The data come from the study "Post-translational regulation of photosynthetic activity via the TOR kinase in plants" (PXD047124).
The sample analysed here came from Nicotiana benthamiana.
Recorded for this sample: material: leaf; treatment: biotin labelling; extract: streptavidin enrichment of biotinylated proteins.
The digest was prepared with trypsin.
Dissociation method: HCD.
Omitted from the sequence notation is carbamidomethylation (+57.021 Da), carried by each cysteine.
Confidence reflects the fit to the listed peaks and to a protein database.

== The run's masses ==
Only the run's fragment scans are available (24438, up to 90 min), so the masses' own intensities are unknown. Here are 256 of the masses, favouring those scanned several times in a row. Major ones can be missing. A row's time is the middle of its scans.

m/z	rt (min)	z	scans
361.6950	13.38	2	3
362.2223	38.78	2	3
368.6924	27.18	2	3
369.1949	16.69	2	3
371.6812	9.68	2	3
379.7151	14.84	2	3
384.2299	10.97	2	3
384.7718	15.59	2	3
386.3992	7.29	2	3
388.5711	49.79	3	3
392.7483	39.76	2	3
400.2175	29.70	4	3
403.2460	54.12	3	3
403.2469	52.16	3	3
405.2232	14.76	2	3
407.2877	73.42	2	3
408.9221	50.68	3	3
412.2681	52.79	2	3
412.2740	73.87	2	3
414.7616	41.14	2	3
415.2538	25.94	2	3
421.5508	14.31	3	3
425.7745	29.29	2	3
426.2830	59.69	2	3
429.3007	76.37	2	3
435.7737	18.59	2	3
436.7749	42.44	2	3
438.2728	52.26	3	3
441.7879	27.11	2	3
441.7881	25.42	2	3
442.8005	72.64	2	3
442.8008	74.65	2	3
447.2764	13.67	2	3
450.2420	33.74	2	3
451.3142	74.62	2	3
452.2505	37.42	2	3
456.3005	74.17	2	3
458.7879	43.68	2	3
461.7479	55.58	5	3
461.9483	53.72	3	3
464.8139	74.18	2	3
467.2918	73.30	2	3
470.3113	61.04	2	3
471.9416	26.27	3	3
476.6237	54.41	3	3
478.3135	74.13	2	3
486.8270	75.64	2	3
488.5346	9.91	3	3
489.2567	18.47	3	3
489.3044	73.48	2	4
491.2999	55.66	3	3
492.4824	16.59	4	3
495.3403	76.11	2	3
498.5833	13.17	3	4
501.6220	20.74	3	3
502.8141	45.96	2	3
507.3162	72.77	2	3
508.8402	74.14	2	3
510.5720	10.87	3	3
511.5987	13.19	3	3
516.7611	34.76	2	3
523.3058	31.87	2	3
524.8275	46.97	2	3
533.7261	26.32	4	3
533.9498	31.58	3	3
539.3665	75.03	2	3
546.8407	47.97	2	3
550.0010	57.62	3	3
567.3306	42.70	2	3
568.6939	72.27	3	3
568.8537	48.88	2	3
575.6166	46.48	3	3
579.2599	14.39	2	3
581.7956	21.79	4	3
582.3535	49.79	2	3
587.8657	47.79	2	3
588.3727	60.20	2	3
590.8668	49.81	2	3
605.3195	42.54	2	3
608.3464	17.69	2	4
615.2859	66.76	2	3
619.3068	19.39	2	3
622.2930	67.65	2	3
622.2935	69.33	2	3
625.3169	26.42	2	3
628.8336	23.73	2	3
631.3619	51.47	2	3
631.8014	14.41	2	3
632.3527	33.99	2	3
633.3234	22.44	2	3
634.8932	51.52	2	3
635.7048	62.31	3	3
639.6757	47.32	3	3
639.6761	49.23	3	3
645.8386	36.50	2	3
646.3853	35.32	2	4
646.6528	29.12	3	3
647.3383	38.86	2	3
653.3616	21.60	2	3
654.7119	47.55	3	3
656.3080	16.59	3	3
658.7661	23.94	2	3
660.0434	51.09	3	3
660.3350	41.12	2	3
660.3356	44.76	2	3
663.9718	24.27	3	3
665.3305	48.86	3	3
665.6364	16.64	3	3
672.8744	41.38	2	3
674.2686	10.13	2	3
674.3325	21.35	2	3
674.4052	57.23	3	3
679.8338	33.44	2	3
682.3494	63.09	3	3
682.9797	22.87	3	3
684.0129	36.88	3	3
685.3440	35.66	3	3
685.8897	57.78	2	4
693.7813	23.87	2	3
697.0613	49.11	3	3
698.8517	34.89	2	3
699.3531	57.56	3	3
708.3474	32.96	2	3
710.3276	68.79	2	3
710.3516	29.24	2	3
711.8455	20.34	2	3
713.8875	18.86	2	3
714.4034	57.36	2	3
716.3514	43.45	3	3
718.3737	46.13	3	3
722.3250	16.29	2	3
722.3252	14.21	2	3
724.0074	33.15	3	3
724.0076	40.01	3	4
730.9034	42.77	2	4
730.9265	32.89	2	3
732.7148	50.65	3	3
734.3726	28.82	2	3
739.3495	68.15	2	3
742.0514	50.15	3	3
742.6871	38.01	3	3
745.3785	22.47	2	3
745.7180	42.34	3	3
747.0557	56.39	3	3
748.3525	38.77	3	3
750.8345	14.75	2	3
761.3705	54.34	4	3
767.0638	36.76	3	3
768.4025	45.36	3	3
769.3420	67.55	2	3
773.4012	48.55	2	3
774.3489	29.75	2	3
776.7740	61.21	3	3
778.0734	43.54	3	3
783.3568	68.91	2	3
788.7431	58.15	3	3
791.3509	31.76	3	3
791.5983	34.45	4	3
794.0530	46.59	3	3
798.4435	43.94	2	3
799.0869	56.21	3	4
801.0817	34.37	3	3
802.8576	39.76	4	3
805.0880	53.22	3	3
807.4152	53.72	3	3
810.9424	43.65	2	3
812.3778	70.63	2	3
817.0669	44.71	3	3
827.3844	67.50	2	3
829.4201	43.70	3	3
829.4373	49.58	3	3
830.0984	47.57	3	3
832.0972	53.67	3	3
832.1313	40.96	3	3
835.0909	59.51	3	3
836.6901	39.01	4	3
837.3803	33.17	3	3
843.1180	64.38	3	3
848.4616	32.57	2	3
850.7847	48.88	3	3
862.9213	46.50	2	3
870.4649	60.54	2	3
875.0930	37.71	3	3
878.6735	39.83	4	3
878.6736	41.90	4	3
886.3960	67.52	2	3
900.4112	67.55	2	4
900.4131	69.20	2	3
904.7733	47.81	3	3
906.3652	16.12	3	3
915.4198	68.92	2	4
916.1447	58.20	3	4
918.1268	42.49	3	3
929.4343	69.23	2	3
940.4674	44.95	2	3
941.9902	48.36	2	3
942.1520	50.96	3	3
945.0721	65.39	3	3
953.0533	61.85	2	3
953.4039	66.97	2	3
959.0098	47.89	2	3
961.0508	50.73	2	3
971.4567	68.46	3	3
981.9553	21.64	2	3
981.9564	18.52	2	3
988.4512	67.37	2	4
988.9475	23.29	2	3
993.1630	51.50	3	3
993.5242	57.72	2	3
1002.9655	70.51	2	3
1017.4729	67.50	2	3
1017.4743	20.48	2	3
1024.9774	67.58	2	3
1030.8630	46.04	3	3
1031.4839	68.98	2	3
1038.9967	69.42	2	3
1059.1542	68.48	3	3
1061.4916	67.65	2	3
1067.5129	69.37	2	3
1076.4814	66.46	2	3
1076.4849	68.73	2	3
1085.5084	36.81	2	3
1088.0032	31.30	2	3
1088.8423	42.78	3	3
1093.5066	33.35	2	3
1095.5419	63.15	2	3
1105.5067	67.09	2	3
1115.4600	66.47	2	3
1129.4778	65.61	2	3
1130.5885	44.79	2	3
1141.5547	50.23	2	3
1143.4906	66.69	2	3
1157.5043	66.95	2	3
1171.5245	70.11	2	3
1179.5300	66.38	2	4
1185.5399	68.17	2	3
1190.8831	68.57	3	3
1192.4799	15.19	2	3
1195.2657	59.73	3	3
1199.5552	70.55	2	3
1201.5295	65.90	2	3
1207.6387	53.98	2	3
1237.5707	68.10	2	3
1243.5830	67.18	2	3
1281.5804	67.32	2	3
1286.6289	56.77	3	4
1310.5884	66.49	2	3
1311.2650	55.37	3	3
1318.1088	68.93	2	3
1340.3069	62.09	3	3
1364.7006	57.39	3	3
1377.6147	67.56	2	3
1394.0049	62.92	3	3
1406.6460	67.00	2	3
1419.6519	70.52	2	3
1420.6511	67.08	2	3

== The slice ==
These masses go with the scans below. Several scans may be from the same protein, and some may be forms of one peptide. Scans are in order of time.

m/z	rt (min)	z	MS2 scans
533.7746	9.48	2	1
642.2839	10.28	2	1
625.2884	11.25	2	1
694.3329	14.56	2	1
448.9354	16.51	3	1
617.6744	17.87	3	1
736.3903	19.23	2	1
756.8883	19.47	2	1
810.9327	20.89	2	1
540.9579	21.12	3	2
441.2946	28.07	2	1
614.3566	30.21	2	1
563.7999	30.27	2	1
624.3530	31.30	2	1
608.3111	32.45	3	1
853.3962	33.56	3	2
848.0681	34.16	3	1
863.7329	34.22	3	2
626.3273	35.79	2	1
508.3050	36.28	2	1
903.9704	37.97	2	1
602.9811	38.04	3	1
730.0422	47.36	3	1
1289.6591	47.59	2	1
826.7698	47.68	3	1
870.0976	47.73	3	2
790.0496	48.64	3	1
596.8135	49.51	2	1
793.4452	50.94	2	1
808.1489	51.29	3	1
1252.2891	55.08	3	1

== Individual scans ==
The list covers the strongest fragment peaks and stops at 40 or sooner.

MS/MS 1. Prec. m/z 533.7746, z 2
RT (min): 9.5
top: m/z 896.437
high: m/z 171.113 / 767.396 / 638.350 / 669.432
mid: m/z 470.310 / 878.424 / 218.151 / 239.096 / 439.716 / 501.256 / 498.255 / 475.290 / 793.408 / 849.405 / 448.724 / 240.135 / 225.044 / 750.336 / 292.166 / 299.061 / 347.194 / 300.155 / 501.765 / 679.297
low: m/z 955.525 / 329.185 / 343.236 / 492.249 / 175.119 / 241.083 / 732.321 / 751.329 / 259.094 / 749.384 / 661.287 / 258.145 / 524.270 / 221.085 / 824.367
Possible peptides: unidentified

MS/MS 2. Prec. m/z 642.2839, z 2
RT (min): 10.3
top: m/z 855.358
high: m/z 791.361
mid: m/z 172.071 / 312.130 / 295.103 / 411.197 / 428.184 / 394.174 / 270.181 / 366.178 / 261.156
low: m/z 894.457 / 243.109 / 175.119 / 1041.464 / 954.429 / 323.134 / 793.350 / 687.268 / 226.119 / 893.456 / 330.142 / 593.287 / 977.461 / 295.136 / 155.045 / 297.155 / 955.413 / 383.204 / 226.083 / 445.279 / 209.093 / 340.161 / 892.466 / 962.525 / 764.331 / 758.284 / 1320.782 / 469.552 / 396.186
Possible peptides:
- GNASVPAM(+15.99)EM(+31.99)TK: 85%
Interpreted peaks: 155.05 b2-NH3, 172.07 b2, 226.08 b3-NH3, 243.11 b3, 312.13 b4-H2O, 330.14 b4, 396.19 y7-CH4SO(2+), 411.20 y3, 428.18 y7(2+), 687.27 y5, 791.36 y7-CH4SO, 855.36 y7, 954.43 y8, 977.46 y9-CH4SO, 1041.46 y9

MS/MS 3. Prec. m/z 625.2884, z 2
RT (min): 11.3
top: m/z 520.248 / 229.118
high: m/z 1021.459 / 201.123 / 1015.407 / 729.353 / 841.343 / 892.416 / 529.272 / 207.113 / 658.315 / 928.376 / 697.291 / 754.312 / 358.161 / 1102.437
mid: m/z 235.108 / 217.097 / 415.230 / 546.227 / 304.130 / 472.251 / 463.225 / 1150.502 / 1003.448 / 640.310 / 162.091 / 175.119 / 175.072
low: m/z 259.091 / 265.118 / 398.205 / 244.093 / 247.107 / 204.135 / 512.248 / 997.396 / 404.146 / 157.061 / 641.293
Possible peptides:
- VEEYAEGGPNGK: 99%
Interpreted peaks: 201.12 a2, 204.14 y2, 207.11 internal-YA-CO, 229.12 b2, 235.11 internal-YA, 244.09 internal-EGG, 259.09 internal-EE, 358.16 b3, 398.21 y4-NH3, 415.23 y4, 472.25 y5, 512.25 y6-NH3, 529.27 y6, 640.31 y7-H2O, 641.29 y7-NH3, 658.32 y7, 729.35 y8, 892.42 y9, 1003.45 y10-H2O, 1021.46 y10, 1150.50 y11

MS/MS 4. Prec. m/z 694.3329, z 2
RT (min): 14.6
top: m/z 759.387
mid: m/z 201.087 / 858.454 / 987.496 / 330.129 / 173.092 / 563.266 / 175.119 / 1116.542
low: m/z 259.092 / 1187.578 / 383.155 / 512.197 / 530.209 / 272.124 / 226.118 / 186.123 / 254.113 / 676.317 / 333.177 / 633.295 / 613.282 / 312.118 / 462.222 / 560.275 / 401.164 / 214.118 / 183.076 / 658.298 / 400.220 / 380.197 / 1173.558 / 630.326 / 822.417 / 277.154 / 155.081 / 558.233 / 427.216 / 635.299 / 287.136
Possible peptides:
- EAAEEVPVTEGEK: 99%
Interpreted peaks: 173.09 a2, 183.08 b2-H2O, 201.09 b2, 254.11 b3-H2O, 259.09 internal-EE, 272.12 b3, 312.12 internal-AEE-H2O, 330.13 internal-AEE, 333.18 y3, 380.20 y7(2+), 383.16 b4-H2O, 401.16 b4, 427.22 internal-PVTE, 462.22 y4, 512.20 b5-H2O, 530.21 b5, 563.27 y5, 613.28 internal-PVTEGE, 759.39 y7, 858.45 y8, 987.50 y9, 1116.54 y10, 1187.58 y11

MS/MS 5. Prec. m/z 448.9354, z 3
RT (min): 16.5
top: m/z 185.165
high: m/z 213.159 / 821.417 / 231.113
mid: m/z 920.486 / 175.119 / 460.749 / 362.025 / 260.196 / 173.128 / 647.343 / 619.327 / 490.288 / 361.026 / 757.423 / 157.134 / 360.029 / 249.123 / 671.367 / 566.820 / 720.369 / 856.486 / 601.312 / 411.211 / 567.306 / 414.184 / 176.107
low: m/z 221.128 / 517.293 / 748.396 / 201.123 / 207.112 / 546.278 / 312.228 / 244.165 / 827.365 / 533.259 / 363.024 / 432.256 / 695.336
Possible peptides:
- LVVLVTNM(+15.99)KPSK: 90%
Interpreted peaks: 173.13 internal-VT-CO, 185.17 a2, 201.12 internal-VT, 213.16 b2, 312.23 b3, 411.21 y7(2+), 460.75 y8(2+), 517.29 y9(2+), 566.82 y10(2+), 720.37 y6, 757.42 y7-CH4SO, 821.42 y7, 856.49 y8-CH4SO, 920.49 y8

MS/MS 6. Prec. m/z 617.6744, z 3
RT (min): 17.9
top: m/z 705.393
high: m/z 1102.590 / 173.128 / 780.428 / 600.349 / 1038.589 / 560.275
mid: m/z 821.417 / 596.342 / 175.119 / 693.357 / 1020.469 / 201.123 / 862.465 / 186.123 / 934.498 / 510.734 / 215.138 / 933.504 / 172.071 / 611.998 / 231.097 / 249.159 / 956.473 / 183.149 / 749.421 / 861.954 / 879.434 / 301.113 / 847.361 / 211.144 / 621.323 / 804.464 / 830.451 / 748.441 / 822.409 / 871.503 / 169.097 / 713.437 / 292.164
Possible peptides:
- KYTEVKPALQAM(+15.99)VSAAK: 90%
Interpreted peaks: 201.12 y2-NH3, 292.16 b2, 596.34 parent-CH4SO(3+), 612.00 parent-NH3(3+), 621.32 b5, 693.36 y7, 749.42 b6, 780.43 y15(2+), 821.42 y8, 861.95 y16(2+), 934.50 y9, 1038.59 y11-CH4SO, 1102.59 y11

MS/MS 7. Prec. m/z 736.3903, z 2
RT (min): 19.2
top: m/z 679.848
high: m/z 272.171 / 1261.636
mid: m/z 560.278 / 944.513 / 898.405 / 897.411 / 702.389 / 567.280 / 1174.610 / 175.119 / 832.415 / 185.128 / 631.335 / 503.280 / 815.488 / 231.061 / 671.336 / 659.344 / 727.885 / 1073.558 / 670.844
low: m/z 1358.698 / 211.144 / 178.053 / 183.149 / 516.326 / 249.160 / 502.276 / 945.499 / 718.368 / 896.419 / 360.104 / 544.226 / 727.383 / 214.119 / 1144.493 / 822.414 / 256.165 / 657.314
Possible peptides:
- IPSTEEIADRVNK: 99%
Interpreted peaks: 183.15 a2, 185.13 internal-IA, 211.14 b2, 214.12 internal-VN, 516.33 y4, 544.23 internal-PSTEE, 631.34 y11(2+), 657.31 b6, 670.84 y12-H2O(2+), 671.34 y12-NH3(2+), 679.85 y12(2+), 702.39 y6, 727.38 parent-H2O(2+), 727.89 parent-NH3(2+), 815.49 y7, 944.51 y8, 1073.56 y9, 1174.61 y10, 1261.64 y11, 1358.70 y12

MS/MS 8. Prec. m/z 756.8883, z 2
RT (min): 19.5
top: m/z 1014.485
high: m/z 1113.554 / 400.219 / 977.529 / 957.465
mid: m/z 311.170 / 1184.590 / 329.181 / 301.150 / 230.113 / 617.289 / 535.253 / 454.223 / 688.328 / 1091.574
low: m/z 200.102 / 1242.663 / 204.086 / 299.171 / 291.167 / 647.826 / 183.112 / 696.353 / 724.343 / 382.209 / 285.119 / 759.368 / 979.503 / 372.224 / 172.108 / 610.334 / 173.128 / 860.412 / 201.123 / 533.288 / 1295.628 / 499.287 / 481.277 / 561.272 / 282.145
Possible peptides:
- VTQAVGPTAAYYSGK: 75%
Interpreted peaks: 172.11 internal-QA-CO, 173.13 a2, 183.11 b2-H2O, 200.10 internal-QA, 201.12 b2, 230.11 internal-TQ, 291.17 y3, 299.17 internal-QAV, 301.15 internal-TQA, 311.17 b3-H2O, 329.18 b3, 372.22 a4, 382.21 b4-H2O, 400.22 b4, 454.22 y4, 481.28 b5-H2O, 499.29 b5, 617.29 y5, 647.83 y13-H2O(2+), 688.33 y6, 759.37 y7, 860.41 y8, 957.47 y9, 1014.49 y10, 1113.55 y11, 1184.59 y12, 1295.63 y13-NH3

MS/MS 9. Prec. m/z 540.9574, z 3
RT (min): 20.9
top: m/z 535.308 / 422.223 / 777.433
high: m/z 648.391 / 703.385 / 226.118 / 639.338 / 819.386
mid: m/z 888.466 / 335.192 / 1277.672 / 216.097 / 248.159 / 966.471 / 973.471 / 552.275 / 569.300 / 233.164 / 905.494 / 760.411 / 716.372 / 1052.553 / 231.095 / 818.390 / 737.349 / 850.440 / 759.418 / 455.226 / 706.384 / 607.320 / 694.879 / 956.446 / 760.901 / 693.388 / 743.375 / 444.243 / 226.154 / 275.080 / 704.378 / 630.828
Possible peptides:
- TNKPQFQEIISSTK: 99%
Interpreted peaks: 216.10 b2, 226.12 internal-PQ, 226.15 internal-KP, 248.16 y2, 335.19 y3, 422.22 y4, 444.24 y8-H2O(2+), 535.31 y5, 552.28 b5-NH3, 569.30 b5, 630.83 y11-NH3(2+), 639.34 y11(2+), 648.39 y6, 694.88 y12-NH3(2+), 703.39 y12(2+), 716.37 b6, 743.38 internal-PQFQEI, 759.42 y7-H2O, 760.41 y13(2+), 777.43 y7, 888.47 y8-NH3, 905.49 y8, 956.45 b8-NH3, 973.47 b8, 1052.55 y9, 1277.67 y11

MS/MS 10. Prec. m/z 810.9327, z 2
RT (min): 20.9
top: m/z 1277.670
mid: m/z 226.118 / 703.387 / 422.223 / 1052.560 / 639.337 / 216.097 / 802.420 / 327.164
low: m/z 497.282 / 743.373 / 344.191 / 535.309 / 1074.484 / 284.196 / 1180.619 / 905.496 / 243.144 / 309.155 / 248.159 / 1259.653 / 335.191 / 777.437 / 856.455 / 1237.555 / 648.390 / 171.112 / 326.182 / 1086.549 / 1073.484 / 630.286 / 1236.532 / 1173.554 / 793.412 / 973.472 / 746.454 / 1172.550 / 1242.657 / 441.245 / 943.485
Same neutral mass as scan 9, at another charge and at about the same time. Shared peaks include scan 9's y5, y6, y7, y8, y9, y11, y11(2+) and y12(2+).
Possible peptides:
- TNKPQFQEIISSTK: 99%
Interpreted peaks: 216.10 b2, 226.12 internal-PQ, 243.14 internal-NK, 248.16 y2, 326.18 b3-H2O, 327.16 b3-NH3, 335.19 y3, 344.19 b3, 422.22 y4, 441.25 b4, 535.31 y5, 630.29 internal-PQFQE, 639.34 y11(2+), 648.39 y6, 703.39 y12(2+), 743.37 internal-PQFQEI, 777.44 y7, 802.42 parent-NH3(2+), 905.50 y8, 973.47 b8, 1052.56 y9, 1086.55 b9, 1180.62 y10, 1259.65 y11-H2O, 1277.67 y11

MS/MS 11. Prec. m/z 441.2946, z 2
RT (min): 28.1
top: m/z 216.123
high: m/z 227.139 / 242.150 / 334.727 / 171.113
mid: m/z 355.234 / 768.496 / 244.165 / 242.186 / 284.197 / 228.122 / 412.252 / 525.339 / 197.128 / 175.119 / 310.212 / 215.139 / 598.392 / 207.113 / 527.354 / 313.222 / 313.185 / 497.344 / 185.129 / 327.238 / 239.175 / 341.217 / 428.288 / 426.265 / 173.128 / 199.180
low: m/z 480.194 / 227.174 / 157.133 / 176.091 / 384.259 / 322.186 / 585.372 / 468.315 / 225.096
Possible peptides:
- IGLAVALKP: 99%
Interpreted peaks: 171.11 b2, 227.14 y2-NH3, 242.15 internal-GLA, 244.17 y2, 284.20 b3, 313.22 internal-ALK, 327.24 a4, 341.22 internal-GLAV, 355.23 b4, 428.29 y4, 497.34 a6, 525.34 b6, 527.35 y5, 598.39 y6, 768.50 y8

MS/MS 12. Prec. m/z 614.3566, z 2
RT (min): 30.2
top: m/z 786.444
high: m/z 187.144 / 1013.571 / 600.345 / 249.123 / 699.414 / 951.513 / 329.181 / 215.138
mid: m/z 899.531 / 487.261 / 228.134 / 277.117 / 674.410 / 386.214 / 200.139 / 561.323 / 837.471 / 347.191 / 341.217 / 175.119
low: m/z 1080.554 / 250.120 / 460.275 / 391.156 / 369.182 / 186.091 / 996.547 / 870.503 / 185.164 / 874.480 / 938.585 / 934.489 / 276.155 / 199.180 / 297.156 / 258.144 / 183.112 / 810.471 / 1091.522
Possible peptides:
- TLNLSVLTPNR: 99%
Interpreted peaks: 175.12 y1, 187.14 a2, 200.14 internal-LN-CO, 215.14 b2, 228.13 internal-LN, 329.18 b3, 341.22 internal-LNL, 386.21 y3, 487.26 y4, 600.35 y5, 699.41 y6, 786.44 y7, 899.53 y8, 996.55 y9-NH3, 1013.57 y9
Apparently also in the isolation window: FENYLTLAEK, 2+, precursor 614.32. Ions: 276.16 y2, 277.12 b2, 347.19 y3, 460.28 y4, 561.32 y5, 674.41 y6, 837.47 y7, 951.51 y8, 1080.55 y9

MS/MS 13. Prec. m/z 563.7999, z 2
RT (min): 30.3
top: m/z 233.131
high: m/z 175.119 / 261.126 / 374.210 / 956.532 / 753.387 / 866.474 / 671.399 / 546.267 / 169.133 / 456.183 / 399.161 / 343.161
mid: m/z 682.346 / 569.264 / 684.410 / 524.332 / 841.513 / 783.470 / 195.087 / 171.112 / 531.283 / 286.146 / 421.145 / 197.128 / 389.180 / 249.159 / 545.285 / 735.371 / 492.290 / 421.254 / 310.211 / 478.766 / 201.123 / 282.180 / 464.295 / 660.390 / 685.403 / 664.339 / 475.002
Possible peptides:
- M(+15.99)LLALIGHGDA: 99%
Interpreted peaks: 171.11 internal-IG, 195.09 internal-GH, 197.13 b2-CH4SO, 233.13 a2, 261.13 b2, 310.21 b3-CH4SO, 374.21 b3, 399.16 y4, 421.25 internal-LIGH, 456.18 y5, 569.26 y6, 664.34 y7-H2O, 682.35 y7, 735.37 y8-H2O, 753.39 y8, 866.47 y9

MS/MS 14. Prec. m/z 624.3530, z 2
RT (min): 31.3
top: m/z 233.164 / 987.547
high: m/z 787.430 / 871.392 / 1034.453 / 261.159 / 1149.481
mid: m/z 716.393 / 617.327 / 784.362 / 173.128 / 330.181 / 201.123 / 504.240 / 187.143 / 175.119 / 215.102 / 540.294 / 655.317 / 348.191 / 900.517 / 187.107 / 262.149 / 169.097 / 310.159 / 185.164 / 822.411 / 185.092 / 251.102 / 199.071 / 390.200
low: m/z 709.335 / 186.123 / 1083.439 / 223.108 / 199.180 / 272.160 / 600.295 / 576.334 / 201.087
Possible peptides:
- FISIAVLNNEK: 99%
Interpreted peaks: 173.13 internal-IS-CO, 201.12 internal-IS, 233.16 a2, 261.16 b2, 272.16 internal-SIA, 330.18 b3-H2O, 348.19 b3, 390.20 y3, 504.24 y4, 600.30 y5-NH3, 617.33 y5, 716.39 y6, 787.43 y7, 900.52 y8, 987.55 y9

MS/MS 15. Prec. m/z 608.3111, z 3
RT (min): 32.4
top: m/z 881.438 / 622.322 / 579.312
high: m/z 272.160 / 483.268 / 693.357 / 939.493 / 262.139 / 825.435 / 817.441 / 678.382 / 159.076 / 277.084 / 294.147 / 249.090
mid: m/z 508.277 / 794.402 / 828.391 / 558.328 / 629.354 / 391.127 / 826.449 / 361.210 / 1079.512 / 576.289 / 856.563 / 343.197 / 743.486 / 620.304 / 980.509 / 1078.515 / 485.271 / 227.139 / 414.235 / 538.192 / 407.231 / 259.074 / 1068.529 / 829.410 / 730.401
Possible peptides:
- SALAAAEQTVSTAGSAIM(+15.99)K: 75%
Interpreted peaks: 159.08 b2, 272.16 b3, 294.15 y2, 343.20 b4, 407.23 y3, 414.24 b5, 485.27 b6, 622.32 y6, 693.36 y7, 794.40 y8, 817.44 y9-CH4SO, 881.44 y9, 980.51 y10

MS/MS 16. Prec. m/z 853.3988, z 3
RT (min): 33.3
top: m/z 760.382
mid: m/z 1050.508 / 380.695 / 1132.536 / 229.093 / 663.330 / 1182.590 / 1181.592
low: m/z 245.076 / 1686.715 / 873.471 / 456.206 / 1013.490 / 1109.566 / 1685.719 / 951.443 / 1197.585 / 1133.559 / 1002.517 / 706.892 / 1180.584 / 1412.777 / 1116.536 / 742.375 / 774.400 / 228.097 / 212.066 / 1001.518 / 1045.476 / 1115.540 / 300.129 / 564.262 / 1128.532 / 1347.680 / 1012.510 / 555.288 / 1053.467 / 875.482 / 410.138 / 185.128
Possible peptides: no peptide assigned

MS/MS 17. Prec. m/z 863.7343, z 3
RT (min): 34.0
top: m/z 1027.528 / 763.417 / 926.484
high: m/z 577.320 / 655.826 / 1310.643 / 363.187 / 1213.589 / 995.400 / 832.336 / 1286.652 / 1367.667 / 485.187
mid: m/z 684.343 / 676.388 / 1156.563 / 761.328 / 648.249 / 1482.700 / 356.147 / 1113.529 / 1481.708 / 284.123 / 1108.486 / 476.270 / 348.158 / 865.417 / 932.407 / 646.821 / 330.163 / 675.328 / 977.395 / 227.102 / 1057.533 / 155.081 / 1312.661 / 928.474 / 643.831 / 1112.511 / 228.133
Possible peptides:
- ISM(+15.99)PEEEYLNGPGETYSVTLSEK: 99%
Interpreted peaks: 155.08 internal-GP, 227.10 internal-PE, 228.13 internal-LN, 284.12 internal-PGE, 330.16 internal-LSE, 348.16 b3, 356.15 internal-PEE, 363.19 y3, 476.27 y4, 485.19 internal-PEEE, 577.32 y5, 646.82 y12-H2O(2+), 648.25 internal-PEEEY, 655.83 y12(2+), 675.33 y13-H2O(2+), 676.39 y6, 684.34 y13(2+), 761.33 internal-PEEEYL, 763.42 y7, 832.34 b7, 926.48 y8, 977.40 b8-H2O, 995.40 b8, 1027.53 y9, 1108.49 b9, 1112.51 y20-H2O(2+), 1156.56 y10, 1213.59 y11, 1310.64 y12, 1367.67 y13, 1481.71 y14, 1482.70 y14 isotope

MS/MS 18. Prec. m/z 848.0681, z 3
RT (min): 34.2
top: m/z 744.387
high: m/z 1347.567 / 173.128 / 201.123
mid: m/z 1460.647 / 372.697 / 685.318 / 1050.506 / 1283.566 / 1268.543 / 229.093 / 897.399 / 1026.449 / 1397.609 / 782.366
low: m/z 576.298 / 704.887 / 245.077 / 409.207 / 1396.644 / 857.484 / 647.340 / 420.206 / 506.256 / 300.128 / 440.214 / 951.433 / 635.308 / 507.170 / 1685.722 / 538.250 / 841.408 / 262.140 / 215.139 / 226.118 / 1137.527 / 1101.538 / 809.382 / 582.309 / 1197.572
Possible peptides:
- NNAGFPHNVVFDEDEIPAGVDASK: 90%
Interpreted peaks: 226.12 internal-PAG, 229.09 b2, 300.13 b3, 372.70 y8(2+), 420.21 y4, 440.21 internal-PAGVD, 507.17 internal-FDED, 576.30 y6, 647.34 y7, 744.39 y8, 951.43 b9, 1050.51 b10, 1101.54 y11, 1197.57 b11, 1685.72 b15

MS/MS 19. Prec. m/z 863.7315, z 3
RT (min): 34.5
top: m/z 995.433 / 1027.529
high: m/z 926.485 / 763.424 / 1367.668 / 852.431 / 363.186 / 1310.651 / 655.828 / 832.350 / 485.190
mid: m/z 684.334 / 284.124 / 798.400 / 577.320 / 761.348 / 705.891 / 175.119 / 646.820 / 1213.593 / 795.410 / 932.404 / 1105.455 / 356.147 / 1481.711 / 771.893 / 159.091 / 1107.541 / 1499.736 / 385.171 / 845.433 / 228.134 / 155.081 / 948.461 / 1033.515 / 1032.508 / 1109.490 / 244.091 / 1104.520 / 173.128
Same precursor as scan 17. Shared peaks include that scan's y8, y9, y11, y12, y12(2+), y13, y13(2+) and y14.
Possible peptides:
- ISM(+15.99)PEEEYLNGPGETYSVTLSEK: 90%
Interpreted peaks: 155.08 internal-GP, 173.13 a2, 228.13 internal-LN, 284.12 internal-PGE, 356.15 internal-PEE, 363.19 y3, 385.17 internal-PGET, 485.19 internal-PEEE, 577.32 y5, 646.82 y12-H2O(2+), 655.83 y12(2+), 684.33 y13(2+), 763.42 y7, 832.35 b7, 926.49 y8, 1027.53 y9, 1213.59 y11, 1310.65 y12, 1367.67 y13, 1481.71 y14

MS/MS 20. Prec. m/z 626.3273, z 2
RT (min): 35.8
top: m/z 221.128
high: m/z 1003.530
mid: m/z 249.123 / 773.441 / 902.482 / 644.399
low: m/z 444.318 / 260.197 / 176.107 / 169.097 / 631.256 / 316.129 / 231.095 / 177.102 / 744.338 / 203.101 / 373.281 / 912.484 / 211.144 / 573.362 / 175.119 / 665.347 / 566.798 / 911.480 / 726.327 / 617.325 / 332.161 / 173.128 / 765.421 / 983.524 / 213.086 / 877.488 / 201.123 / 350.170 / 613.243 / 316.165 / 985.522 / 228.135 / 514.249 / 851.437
Possible peptides:
- TFTEEAEALLK: 99%
Interpreted peaks: 203.10 internal-TE-CO, 213.09 internal-TE-H2O, 221.13 a2, 231.10 internal-TE, 249.12 b2, 260.20 y2, 332.16 b3-H2O, 350.17 b3, 373.28 y3, 444.32 y4, 566.80 y10-H2O(2+), 573.36 y5, 617.33 parent-H2O(2+), 644.40 y6, 773.44 y7, 902.48 y8, 985.52 y9-H2O, 1003.53 y9

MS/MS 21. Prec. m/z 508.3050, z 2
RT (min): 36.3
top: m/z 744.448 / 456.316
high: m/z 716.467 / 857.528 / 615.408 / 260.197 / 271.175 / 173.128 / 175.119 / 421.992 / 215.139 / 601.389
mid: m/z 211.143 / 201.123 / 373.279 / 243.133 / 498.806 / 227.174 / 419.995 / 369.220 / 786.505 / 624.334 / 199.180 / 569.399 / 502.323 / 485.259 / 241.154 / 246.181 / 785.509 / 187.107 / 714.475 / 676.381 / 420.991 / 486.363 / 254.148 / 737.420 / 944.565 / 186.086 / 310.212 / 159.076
Possible peptides:
- ASLEELLLK: 99%
Interpreted peaks: 159.08 b2, 254.15 b3-H2O, 260.20 y2, 373.28 y3, 485.26 internal-LEEL, 486.36 y4, 615.41 y5, 744.45 y6, 857.53 y7, 944.57 y8

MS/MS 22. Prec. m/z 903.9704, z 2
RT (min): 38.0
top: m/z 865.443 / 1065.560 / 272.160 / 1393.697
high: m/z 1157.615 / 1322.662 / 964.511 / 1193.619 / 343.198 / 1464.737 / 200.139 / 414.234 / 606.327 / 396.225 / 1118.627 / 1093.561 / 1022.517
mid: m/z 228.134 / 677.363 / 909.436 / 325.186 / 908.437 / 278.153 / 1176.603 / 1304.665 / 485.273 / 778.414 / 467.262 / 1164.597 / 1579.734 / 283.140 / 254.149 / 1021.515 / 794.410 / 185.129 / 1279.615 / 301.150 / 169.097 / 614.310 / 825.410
Possible peptides:
- SALAAAEQTVSTAGSAIMK: 75%
Interpreted peaks: 185.13 internal-AL, 254.15 b3-H2O, 272.16 b3, 278.15 y2, 325.19 b4-H2O, 343.20 b4, 396.23 b5-H2O, 414.23 b5, 467.26 b6-H2O, 485.27 b6, 606.33 y6, 614.31 b7, 677.36 y7, 778.41 y8, 825.41 b9-H2O, 865.44 y9, 964.51 y10, 1065.56 y11, 1193.62 y12, 1322.66 y13, 1393.70 y14, 1464.74 y15

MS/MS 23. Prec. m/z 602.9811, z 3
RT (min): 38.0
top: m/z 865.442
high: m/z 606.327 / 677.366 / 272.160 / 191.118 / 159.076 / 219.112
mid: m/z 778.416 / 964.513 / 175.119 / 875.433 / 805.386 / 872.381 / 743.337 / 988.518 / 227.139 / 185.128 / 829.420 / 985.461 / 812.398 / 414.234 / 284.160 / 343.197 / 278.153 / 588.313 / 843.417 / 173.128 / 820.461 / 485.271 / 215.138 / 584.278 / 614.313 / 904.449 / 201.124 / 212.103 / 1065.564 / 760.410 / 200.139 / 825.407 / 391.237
Possible peptides:
- SALAAAEQTVSTAGSAIMK: 75%
Interpreted peaks: 159.08 b2, 173.13 internal-TV-CO, 185.13 internal-AL, 201.12 internal-TV, 272.16 b3, 278.15 y2, 343.20 b4, 391.24 y3, 414.23 b5, 485.27 b6, 588.31 y6-H2O, 606.33 y6, 614.31 b7, 677.37 y7, 778.42 y8, 825.41 b9-H2O, 843.42 b9, 865.44 y9, 964.51 y10, 1065.56 y11

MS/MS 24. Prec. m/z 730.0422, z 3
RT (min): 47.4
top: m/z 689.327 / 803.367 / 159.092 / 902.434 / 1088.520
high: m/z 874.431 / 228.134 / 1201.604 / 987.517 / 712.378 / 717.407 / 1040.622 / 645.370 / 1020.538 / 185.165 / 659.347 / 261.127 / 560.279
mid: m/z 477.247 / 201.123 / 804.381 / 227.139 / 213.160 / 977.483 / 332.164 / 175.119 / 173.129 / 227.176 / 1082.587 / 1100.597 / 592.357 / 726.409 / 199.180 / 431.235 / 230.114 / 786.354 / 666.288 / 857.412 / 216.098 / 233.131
Possible peptides:
- M(+15.99)LAVLDTNILWVNPDCGLK: 99%
Interpreted peaks: 159.09 W immonium, 185.17 internal-VL-CO, 199.18 internal-IL-CO, 213.16 internal-VL, 216.10 internal-TN, 227.18 internal-IL, 228.13 internal-NI, 233.13 a2, 261.13 b2, 332.16 b3, 431.24 b4, 477.25 y4, 659.35 b6, 689.33 y6, 786.35 y7-NH3, 803.37 y7, 857.41 b8-NH3, 874.43 b8, 902.43 y8, 987.52 b9, 1082.59 b10-H2O, 1088.52 y9, 1100.60 b10, 1201.60 y10

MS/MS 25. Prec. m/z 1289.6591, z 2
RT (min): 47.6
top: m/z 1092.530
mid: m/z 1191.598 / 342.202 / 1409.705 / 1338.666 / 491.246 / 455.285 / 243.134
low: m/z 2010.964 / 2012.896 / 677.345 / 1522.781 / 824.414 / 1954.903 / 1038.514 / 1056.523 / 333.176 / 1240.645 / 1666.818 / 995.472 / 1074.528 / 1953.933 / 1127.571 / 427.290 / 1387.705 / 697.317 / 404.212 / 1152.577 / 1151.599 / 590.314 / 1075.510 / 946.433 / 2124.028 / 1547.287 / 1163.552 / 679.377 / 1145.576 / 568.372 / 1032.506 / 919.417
Possible peptides:
- IEVLLGSDDGGLAFVPGNFSVSAGEK: 99%
Interpreted peaks: 243.13 b2, 333.18 y3, 342.20 b3, 404.21 y4, 427.29 a4, 455.29 b4, 491.25 y5, 568.37 b5, 590.31 y6, 677.35 y7, 824.41 y8, 995.47 y10, 1038.51 b11-H2O, 1056.52 b11, 1074.53 y11-H2O, 1075.51 y11-NH3, 1092.53 y11, 1151.60 b12-H2O, 1191.60 y12, 1240.65 b13, 1338.67 y13, 1387.71 b14, 1409.71 y14, 1522.78 y15, 1953.93 y20, 2124.03 y22

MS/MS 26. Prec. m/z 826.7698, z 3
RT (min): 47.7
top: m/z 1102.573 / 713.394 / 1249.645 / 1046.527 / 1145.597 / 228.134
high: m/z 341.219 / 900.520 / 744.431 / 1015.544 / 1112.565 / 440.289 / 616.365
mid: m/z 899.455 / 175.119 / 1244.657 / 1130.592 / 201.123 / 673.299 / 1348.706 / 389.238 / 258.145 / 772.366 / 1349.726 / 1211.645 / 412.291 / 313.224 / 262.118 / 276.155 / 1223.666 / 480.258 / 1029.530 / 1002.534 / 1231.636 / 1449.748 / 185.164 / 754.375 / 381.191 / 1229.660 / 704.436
Possible peptides:
- AGVLVGTGM(+15.99)GGLTVFSDGVQNLIEK: 99%
Interpreted peaks: 201.12 internal-TV, 228.13 b3, 258.15 y2-H2O, 276.16 y2, 313.22 a4, 341.22 b4, 389.24 y3, 412.29 a5, 440.29 b5, 616.37 y5, 744.43 y6, 900.52 y8, 1015.54 y9, 1029.53 b12, 1102.57 y10, 1112.57 b13-H2O, 1130.59 b13, 1211.65 b14-H2O, 1229.66 b14, 1231.64 y11-H2O, 1249.65 y11, 1348.71 y12, 1449.75 y13

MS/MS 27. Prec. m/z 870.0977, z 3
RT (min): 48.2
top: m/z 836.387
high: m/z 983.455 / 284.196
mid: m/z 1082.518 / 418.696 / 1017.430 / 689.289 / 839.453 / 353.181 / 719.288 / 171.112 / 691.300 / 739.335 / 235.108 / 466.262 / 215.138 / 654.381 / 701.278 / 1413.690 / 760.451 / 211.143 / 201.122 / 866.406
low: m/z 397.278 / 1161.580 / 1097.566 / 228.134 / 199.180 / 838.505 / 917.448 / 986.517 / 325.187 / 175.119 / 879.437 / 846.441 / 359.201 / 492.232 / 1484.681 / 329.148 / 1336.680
Possible peptides:
- AVILGEALASEEDDLVFPSENFSR: 90%
Interpreted peaks: 171.11 b2, 175.12 y1, 235.11 internal-FS, 284.20 b3, 397.28 b4, 418.70 y7(2+), 492.23 y8(2+), 654.38 b7, 739.34 y6, 836.39 y7, 838.51 b9, 983.46 y8, 1082.52 y9

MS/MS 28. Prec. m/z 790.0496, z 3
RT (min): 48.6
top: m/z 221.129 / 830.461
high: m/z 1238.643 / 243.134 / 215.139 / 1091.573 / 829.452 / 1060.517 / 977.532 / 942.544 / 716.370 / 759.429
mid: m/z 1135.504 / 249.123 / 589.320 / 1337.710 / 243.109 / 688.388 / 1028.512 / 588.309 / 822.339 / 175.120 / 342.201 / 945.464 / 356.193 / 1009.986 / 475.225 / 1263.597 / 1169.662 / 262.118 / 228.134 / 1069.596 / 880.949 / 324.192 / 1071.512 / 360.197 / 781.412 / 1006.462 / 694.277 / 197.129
Possible peptides:
- TFTEEAEALLKEAIQEQM(+15.99)DR: 99%
Interpreted peaks: 175.12 y1, 221.13 a2, 249.12 b2, 694.28 y5, 822.34 y6, 880.95 y15(2+), 945.46 y16(2+), 1006.46 y8, 1009.99 y17(2+), 1028.51 y18-CH4SO(2+), 1060.52 y18(2+), 1071.51 y9-CH4SO, 1135.50 y9, 1263.60 y10

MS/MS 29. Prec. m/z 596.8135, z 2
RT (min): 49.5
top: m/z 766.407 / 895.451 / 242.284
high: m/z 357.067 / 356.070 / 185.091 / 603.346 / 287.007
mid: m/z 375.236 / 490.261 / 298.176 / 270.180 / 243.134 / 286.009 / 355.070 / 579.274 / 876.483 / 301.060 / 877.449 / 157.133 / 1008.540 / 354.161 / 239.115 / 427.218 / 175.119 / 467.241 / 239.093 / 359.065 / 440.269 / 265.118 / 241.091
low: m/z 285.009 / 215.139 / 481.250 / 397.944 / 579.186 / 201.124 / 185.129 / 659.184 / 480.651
Possible peptides:
- (+42.01)-AALEYLDSLR: 99%
Interpreted peaks: 157.13 internal-AL-CO, 175.12 y1, 185.09 b2, 185.13 internal-AL, 201.12 internal-SL, 215.14 internal-LE-CO, 243.13 internal-LE, 270.18 a3, 298.18 b3, 375.24 y3, 427.22 b4, 490.26 y4, 603.35 y5, 766.41 y6, 895.45 y7, 1008.54 y8

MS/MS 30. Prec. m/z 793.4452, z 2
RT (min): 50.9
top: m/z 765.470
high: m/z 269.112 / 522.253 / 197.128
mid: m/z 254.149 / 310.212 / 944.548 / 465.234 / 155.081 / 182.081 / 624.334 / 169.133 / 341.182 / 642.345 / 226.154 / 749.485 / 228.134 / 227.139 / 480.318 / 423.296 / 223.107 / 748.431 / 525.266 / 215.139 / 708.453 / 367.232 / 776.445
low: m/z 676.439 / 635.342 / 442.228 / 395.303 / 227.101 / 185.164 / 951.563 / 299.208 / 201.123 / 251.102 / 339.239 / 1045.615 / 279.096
Possible peptides:
- GLGVDTVPVLIGPVSY: 99%
Interpreted peaks: 182.08 y1, 228.13 b3, 251.10 y2-H2O, 254.15 internal-GPV, 269.11 y2, 310.21 internal-PVL, 341.18 internal-GPVS, 367.23 internal-IGPV, 423.30 internal-PVLI, 442.23 b5, 465.23 y4, 480.32 internal-PVLIG, 522.25 y5, 525.27 b6-H2O, 624.33 b7-H2O, 635.34 y6, 642.35 b7, 748.43 y7, 944.55 y9, 951.56 b10

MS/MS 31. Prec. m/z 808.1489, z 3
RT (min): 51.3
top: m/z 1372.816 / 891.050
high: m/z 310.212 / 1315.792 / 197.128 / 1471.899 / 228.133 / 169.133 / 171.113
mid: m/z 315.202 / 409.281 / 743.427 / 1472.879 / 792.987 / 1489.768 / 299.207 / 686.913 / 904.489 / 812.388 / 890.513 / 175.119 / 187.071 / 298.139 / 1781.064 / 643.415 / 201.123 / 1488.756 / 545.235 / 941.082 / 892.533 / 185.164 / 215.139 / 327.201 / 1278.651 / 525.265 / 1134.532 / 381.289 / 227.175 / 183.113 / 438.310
Possible peptides:
- GLGVDTVPVLVGPVSYLLLSKPAK: 90%
Interpreted peaks: 169.13 internal-VP-CO, 171.11 b2, 197.13 internal-VP, 201.12 y2-NH3, 227.18 internal-LL, 228.13 b3, 299.21 a4, 310.21 internal-PVL, 315.20 y3, 327.20 b4, 409.28 internal-VPVL, 525.27 b6-H2O, 643.42 y6, 686.91 y13(2+), 792.99 y15(2+), 891.05 y17(2+), 1315.79 y12, 1372.82 y13, 1471.90 y14, 1781.06 y17

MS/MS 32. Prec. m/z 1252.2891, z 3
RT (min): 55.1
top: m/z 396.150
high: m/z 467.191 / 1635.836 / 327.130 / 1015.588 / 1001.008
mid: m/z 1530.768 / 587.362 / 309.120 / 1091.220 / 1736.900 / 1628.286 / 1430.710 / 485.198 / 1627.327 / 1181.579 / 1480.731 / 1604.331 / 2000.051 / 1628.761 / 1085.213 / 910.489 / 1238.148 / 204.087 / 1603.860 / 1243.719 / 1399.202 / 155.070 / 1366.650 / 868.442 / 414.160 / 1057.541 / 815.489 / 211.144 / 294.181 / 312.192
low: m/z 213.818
Possible peptides:
- (-17.03)-QSQSAPLTVEEQIM(+15.99)TIYTGTNGYLDSLEVGQVRK: 90%
Interpreted peaks: 211.14 internal-PL, 294.18 y5(2+), 309.12 b3-H2O, 312.19 internal-PLT, 327.13 b3, 396.15 b4-H2O, 414.16 b4, 467.19 b5-H2O, 485.20 b5, 587.36 y5, 815.49 y7, 868.44 y16(2+), 1015.59 y9, 1243.72 y11, 1430.71 y25(2+), 1530.77 y27(2+), 1627.33 y29-NH3(2+), 1635.84 y29(2+)

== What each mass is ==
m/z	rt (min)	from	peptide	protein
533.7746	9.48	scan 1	unknown	-
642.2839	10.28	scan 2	GNASVPAM(+15.99)EM(+31.99)TK	5-methyltetrahydropteroyltriglutamate--homocysteine S-methyltransferase (A0A1U7YNZ6)
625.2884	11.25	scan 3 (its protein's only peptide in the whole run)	VEEYAEGGPNGK	ADP-ribosylation factor GTPase-activating protein AGD6 (A0A1S3X678) (rests on one peptide)
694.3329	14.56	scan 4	EAAEEVPVTEGEK	a variant or close relative of Probable nucleolar protein 5-2 (A0A1U7VTB3)
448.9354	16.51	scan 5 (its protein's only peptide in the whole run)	LVVLVTNM(+15.99)KPSK	Probable methionine--tRNA ligase (A0A1U7WWZ6) (rests on one peptide)
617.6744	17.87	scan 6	KYTEVKPALQAM(+15.99)VSAAK	5-methyltetrahydropteroyltriglutamate--homocysteine S-methyltransferase (A0A1U7YNZ6)
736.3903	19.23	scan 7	IPSTEEIADRVNK	5-methyltetrahydropteroyltriglutamate--homocysteine S-methyltransferase (A0A1U7YNZ6)
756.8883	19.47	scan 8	VTQAVGPTAAYYSGK (uncertain)	-
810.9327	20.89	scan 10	TNKPQFQEIISSTK	atpA
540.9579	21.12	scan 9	TNKPQFQEIISSTK	atpA
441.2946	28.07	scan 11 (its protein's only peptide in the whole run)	IGLAVALKP	Voltage-dependent anion-selective channel protein (A0A1U7WC16) (rests on one peptide)
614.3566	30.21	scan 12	TLNLSVLTPNR	atpE
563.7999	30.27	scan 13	M(+15.99)LLALIGHGDA	Annexin (A0A1S3XC82)
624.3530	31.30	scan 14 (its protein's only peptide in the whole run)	FISIAVLNNEK	Acyl-CoA-binding domain-containing protein 3-like isoform X1 (A0A1U7YII6) (rests on one peptide)
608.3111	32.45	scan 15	SALAAAEQTVSTAGSAIM(+15.99)K (uncertain)	-
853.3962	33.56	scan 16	unknown	-
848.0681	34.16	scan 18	NNAGFPHNVVFDEDEIPAGVDASK	a variant or close relative of Plastocyanin (A0A1U7WRS3)
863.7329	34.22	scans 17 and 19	ISM(+15.99)PEEEYLNGPGETYSVTLSEK	Plastocyanin (A0A1U7WRS3)
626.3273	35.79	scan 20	TFTEEAEALLK	atpA
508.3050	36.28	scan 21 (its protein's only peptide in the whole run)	ASLEELLLK	Zinc finger CCCH domain-containing protein 30-like (A0A1U7Y918) (rests on one peptide)
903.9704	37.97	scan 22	SALAAAEQTVSTAGSAIMK (uncertain)	-
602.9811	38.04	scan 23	SALAAAEQTVSTAGSAIMK (uncertain)	-
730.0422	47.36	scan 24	M(+15.99)LAVLDTNILWVNPDCGLK	5-methyltetrahydropteroyltriglutamate--homocysteine S-methyltransferase (A0A1U7YNZ6)
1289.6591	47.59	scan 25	IEVLLGSDDGGLAFVPGNFSVSAGEK	Plastocyanin (A0A1U7WRS3)
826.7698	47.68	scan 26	AGVLVGTGM(+15.99)GGLTVFSDGVQNLIEK	3-oxoacyl-[acyl-carrier-protein] synthase I, chloroplastic (A0A1U7YQU4)
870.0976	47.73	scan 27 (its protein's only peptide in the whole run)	AVILGEALASEEDDLVFPSENFSR	acetate--CoA ligase (A0A1U7YGA6) (rests on one peptide)
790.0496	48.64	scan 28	TFTEEAEALLKEAIQEQM(+15.99)DR	atpA
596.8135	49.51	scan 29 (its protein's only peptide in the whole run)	(+42.01)-AALEYLDSLR	26S proteasome non-ATPase regulatory subunit 13 homolog B (A0A1U7V9F6) (rests on one peptide)
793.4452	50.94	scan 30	GLGVDTVPVLIGPVSY	a variant or close relative of 5-methyltetrahydropteroyltriglutamate--homocysteine S-methyltransferase (A0A1U7YNZ6)
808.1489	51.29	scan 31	GLGVDTVPVLVGPVSYLLLSKPAK	a variant or close relative of 5-methyltetrahydropteroyltriglutamate--homocysteine S-methyltransferase (A0A1U7YNZ6)
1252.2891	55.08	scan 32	(-17.03)-QSQSAPLTVEEQIM(+15.99)TIYTGTNGYLDSLEVGQVRK	atpA

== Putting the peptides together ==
- Scans 2, 6, 7, 24, 30 and 31: 6 peptides of 5-methyltetrahydropteroyltriglutamate--homocysteine S-methyltransferase (LOC104249971, A0A1U7YNZ6, Nicotiana sylvestris) or of its close relatives.
- Scans 9, 10, 20, 28 and 32: 4 peptides of ATP synthase subunit alpha, chloroplastic (atpA, Q3C1H4, Nicotiana sylvestris). These scans cover residues 423-456 and 467-500 of its 507 residues.
- Scans 17, 18, 19 and 25: 3 peptides of Plastocyanin (LOC104226609, A0A1U7WRS3, Nicotiana sylvestris) or of its close relatives.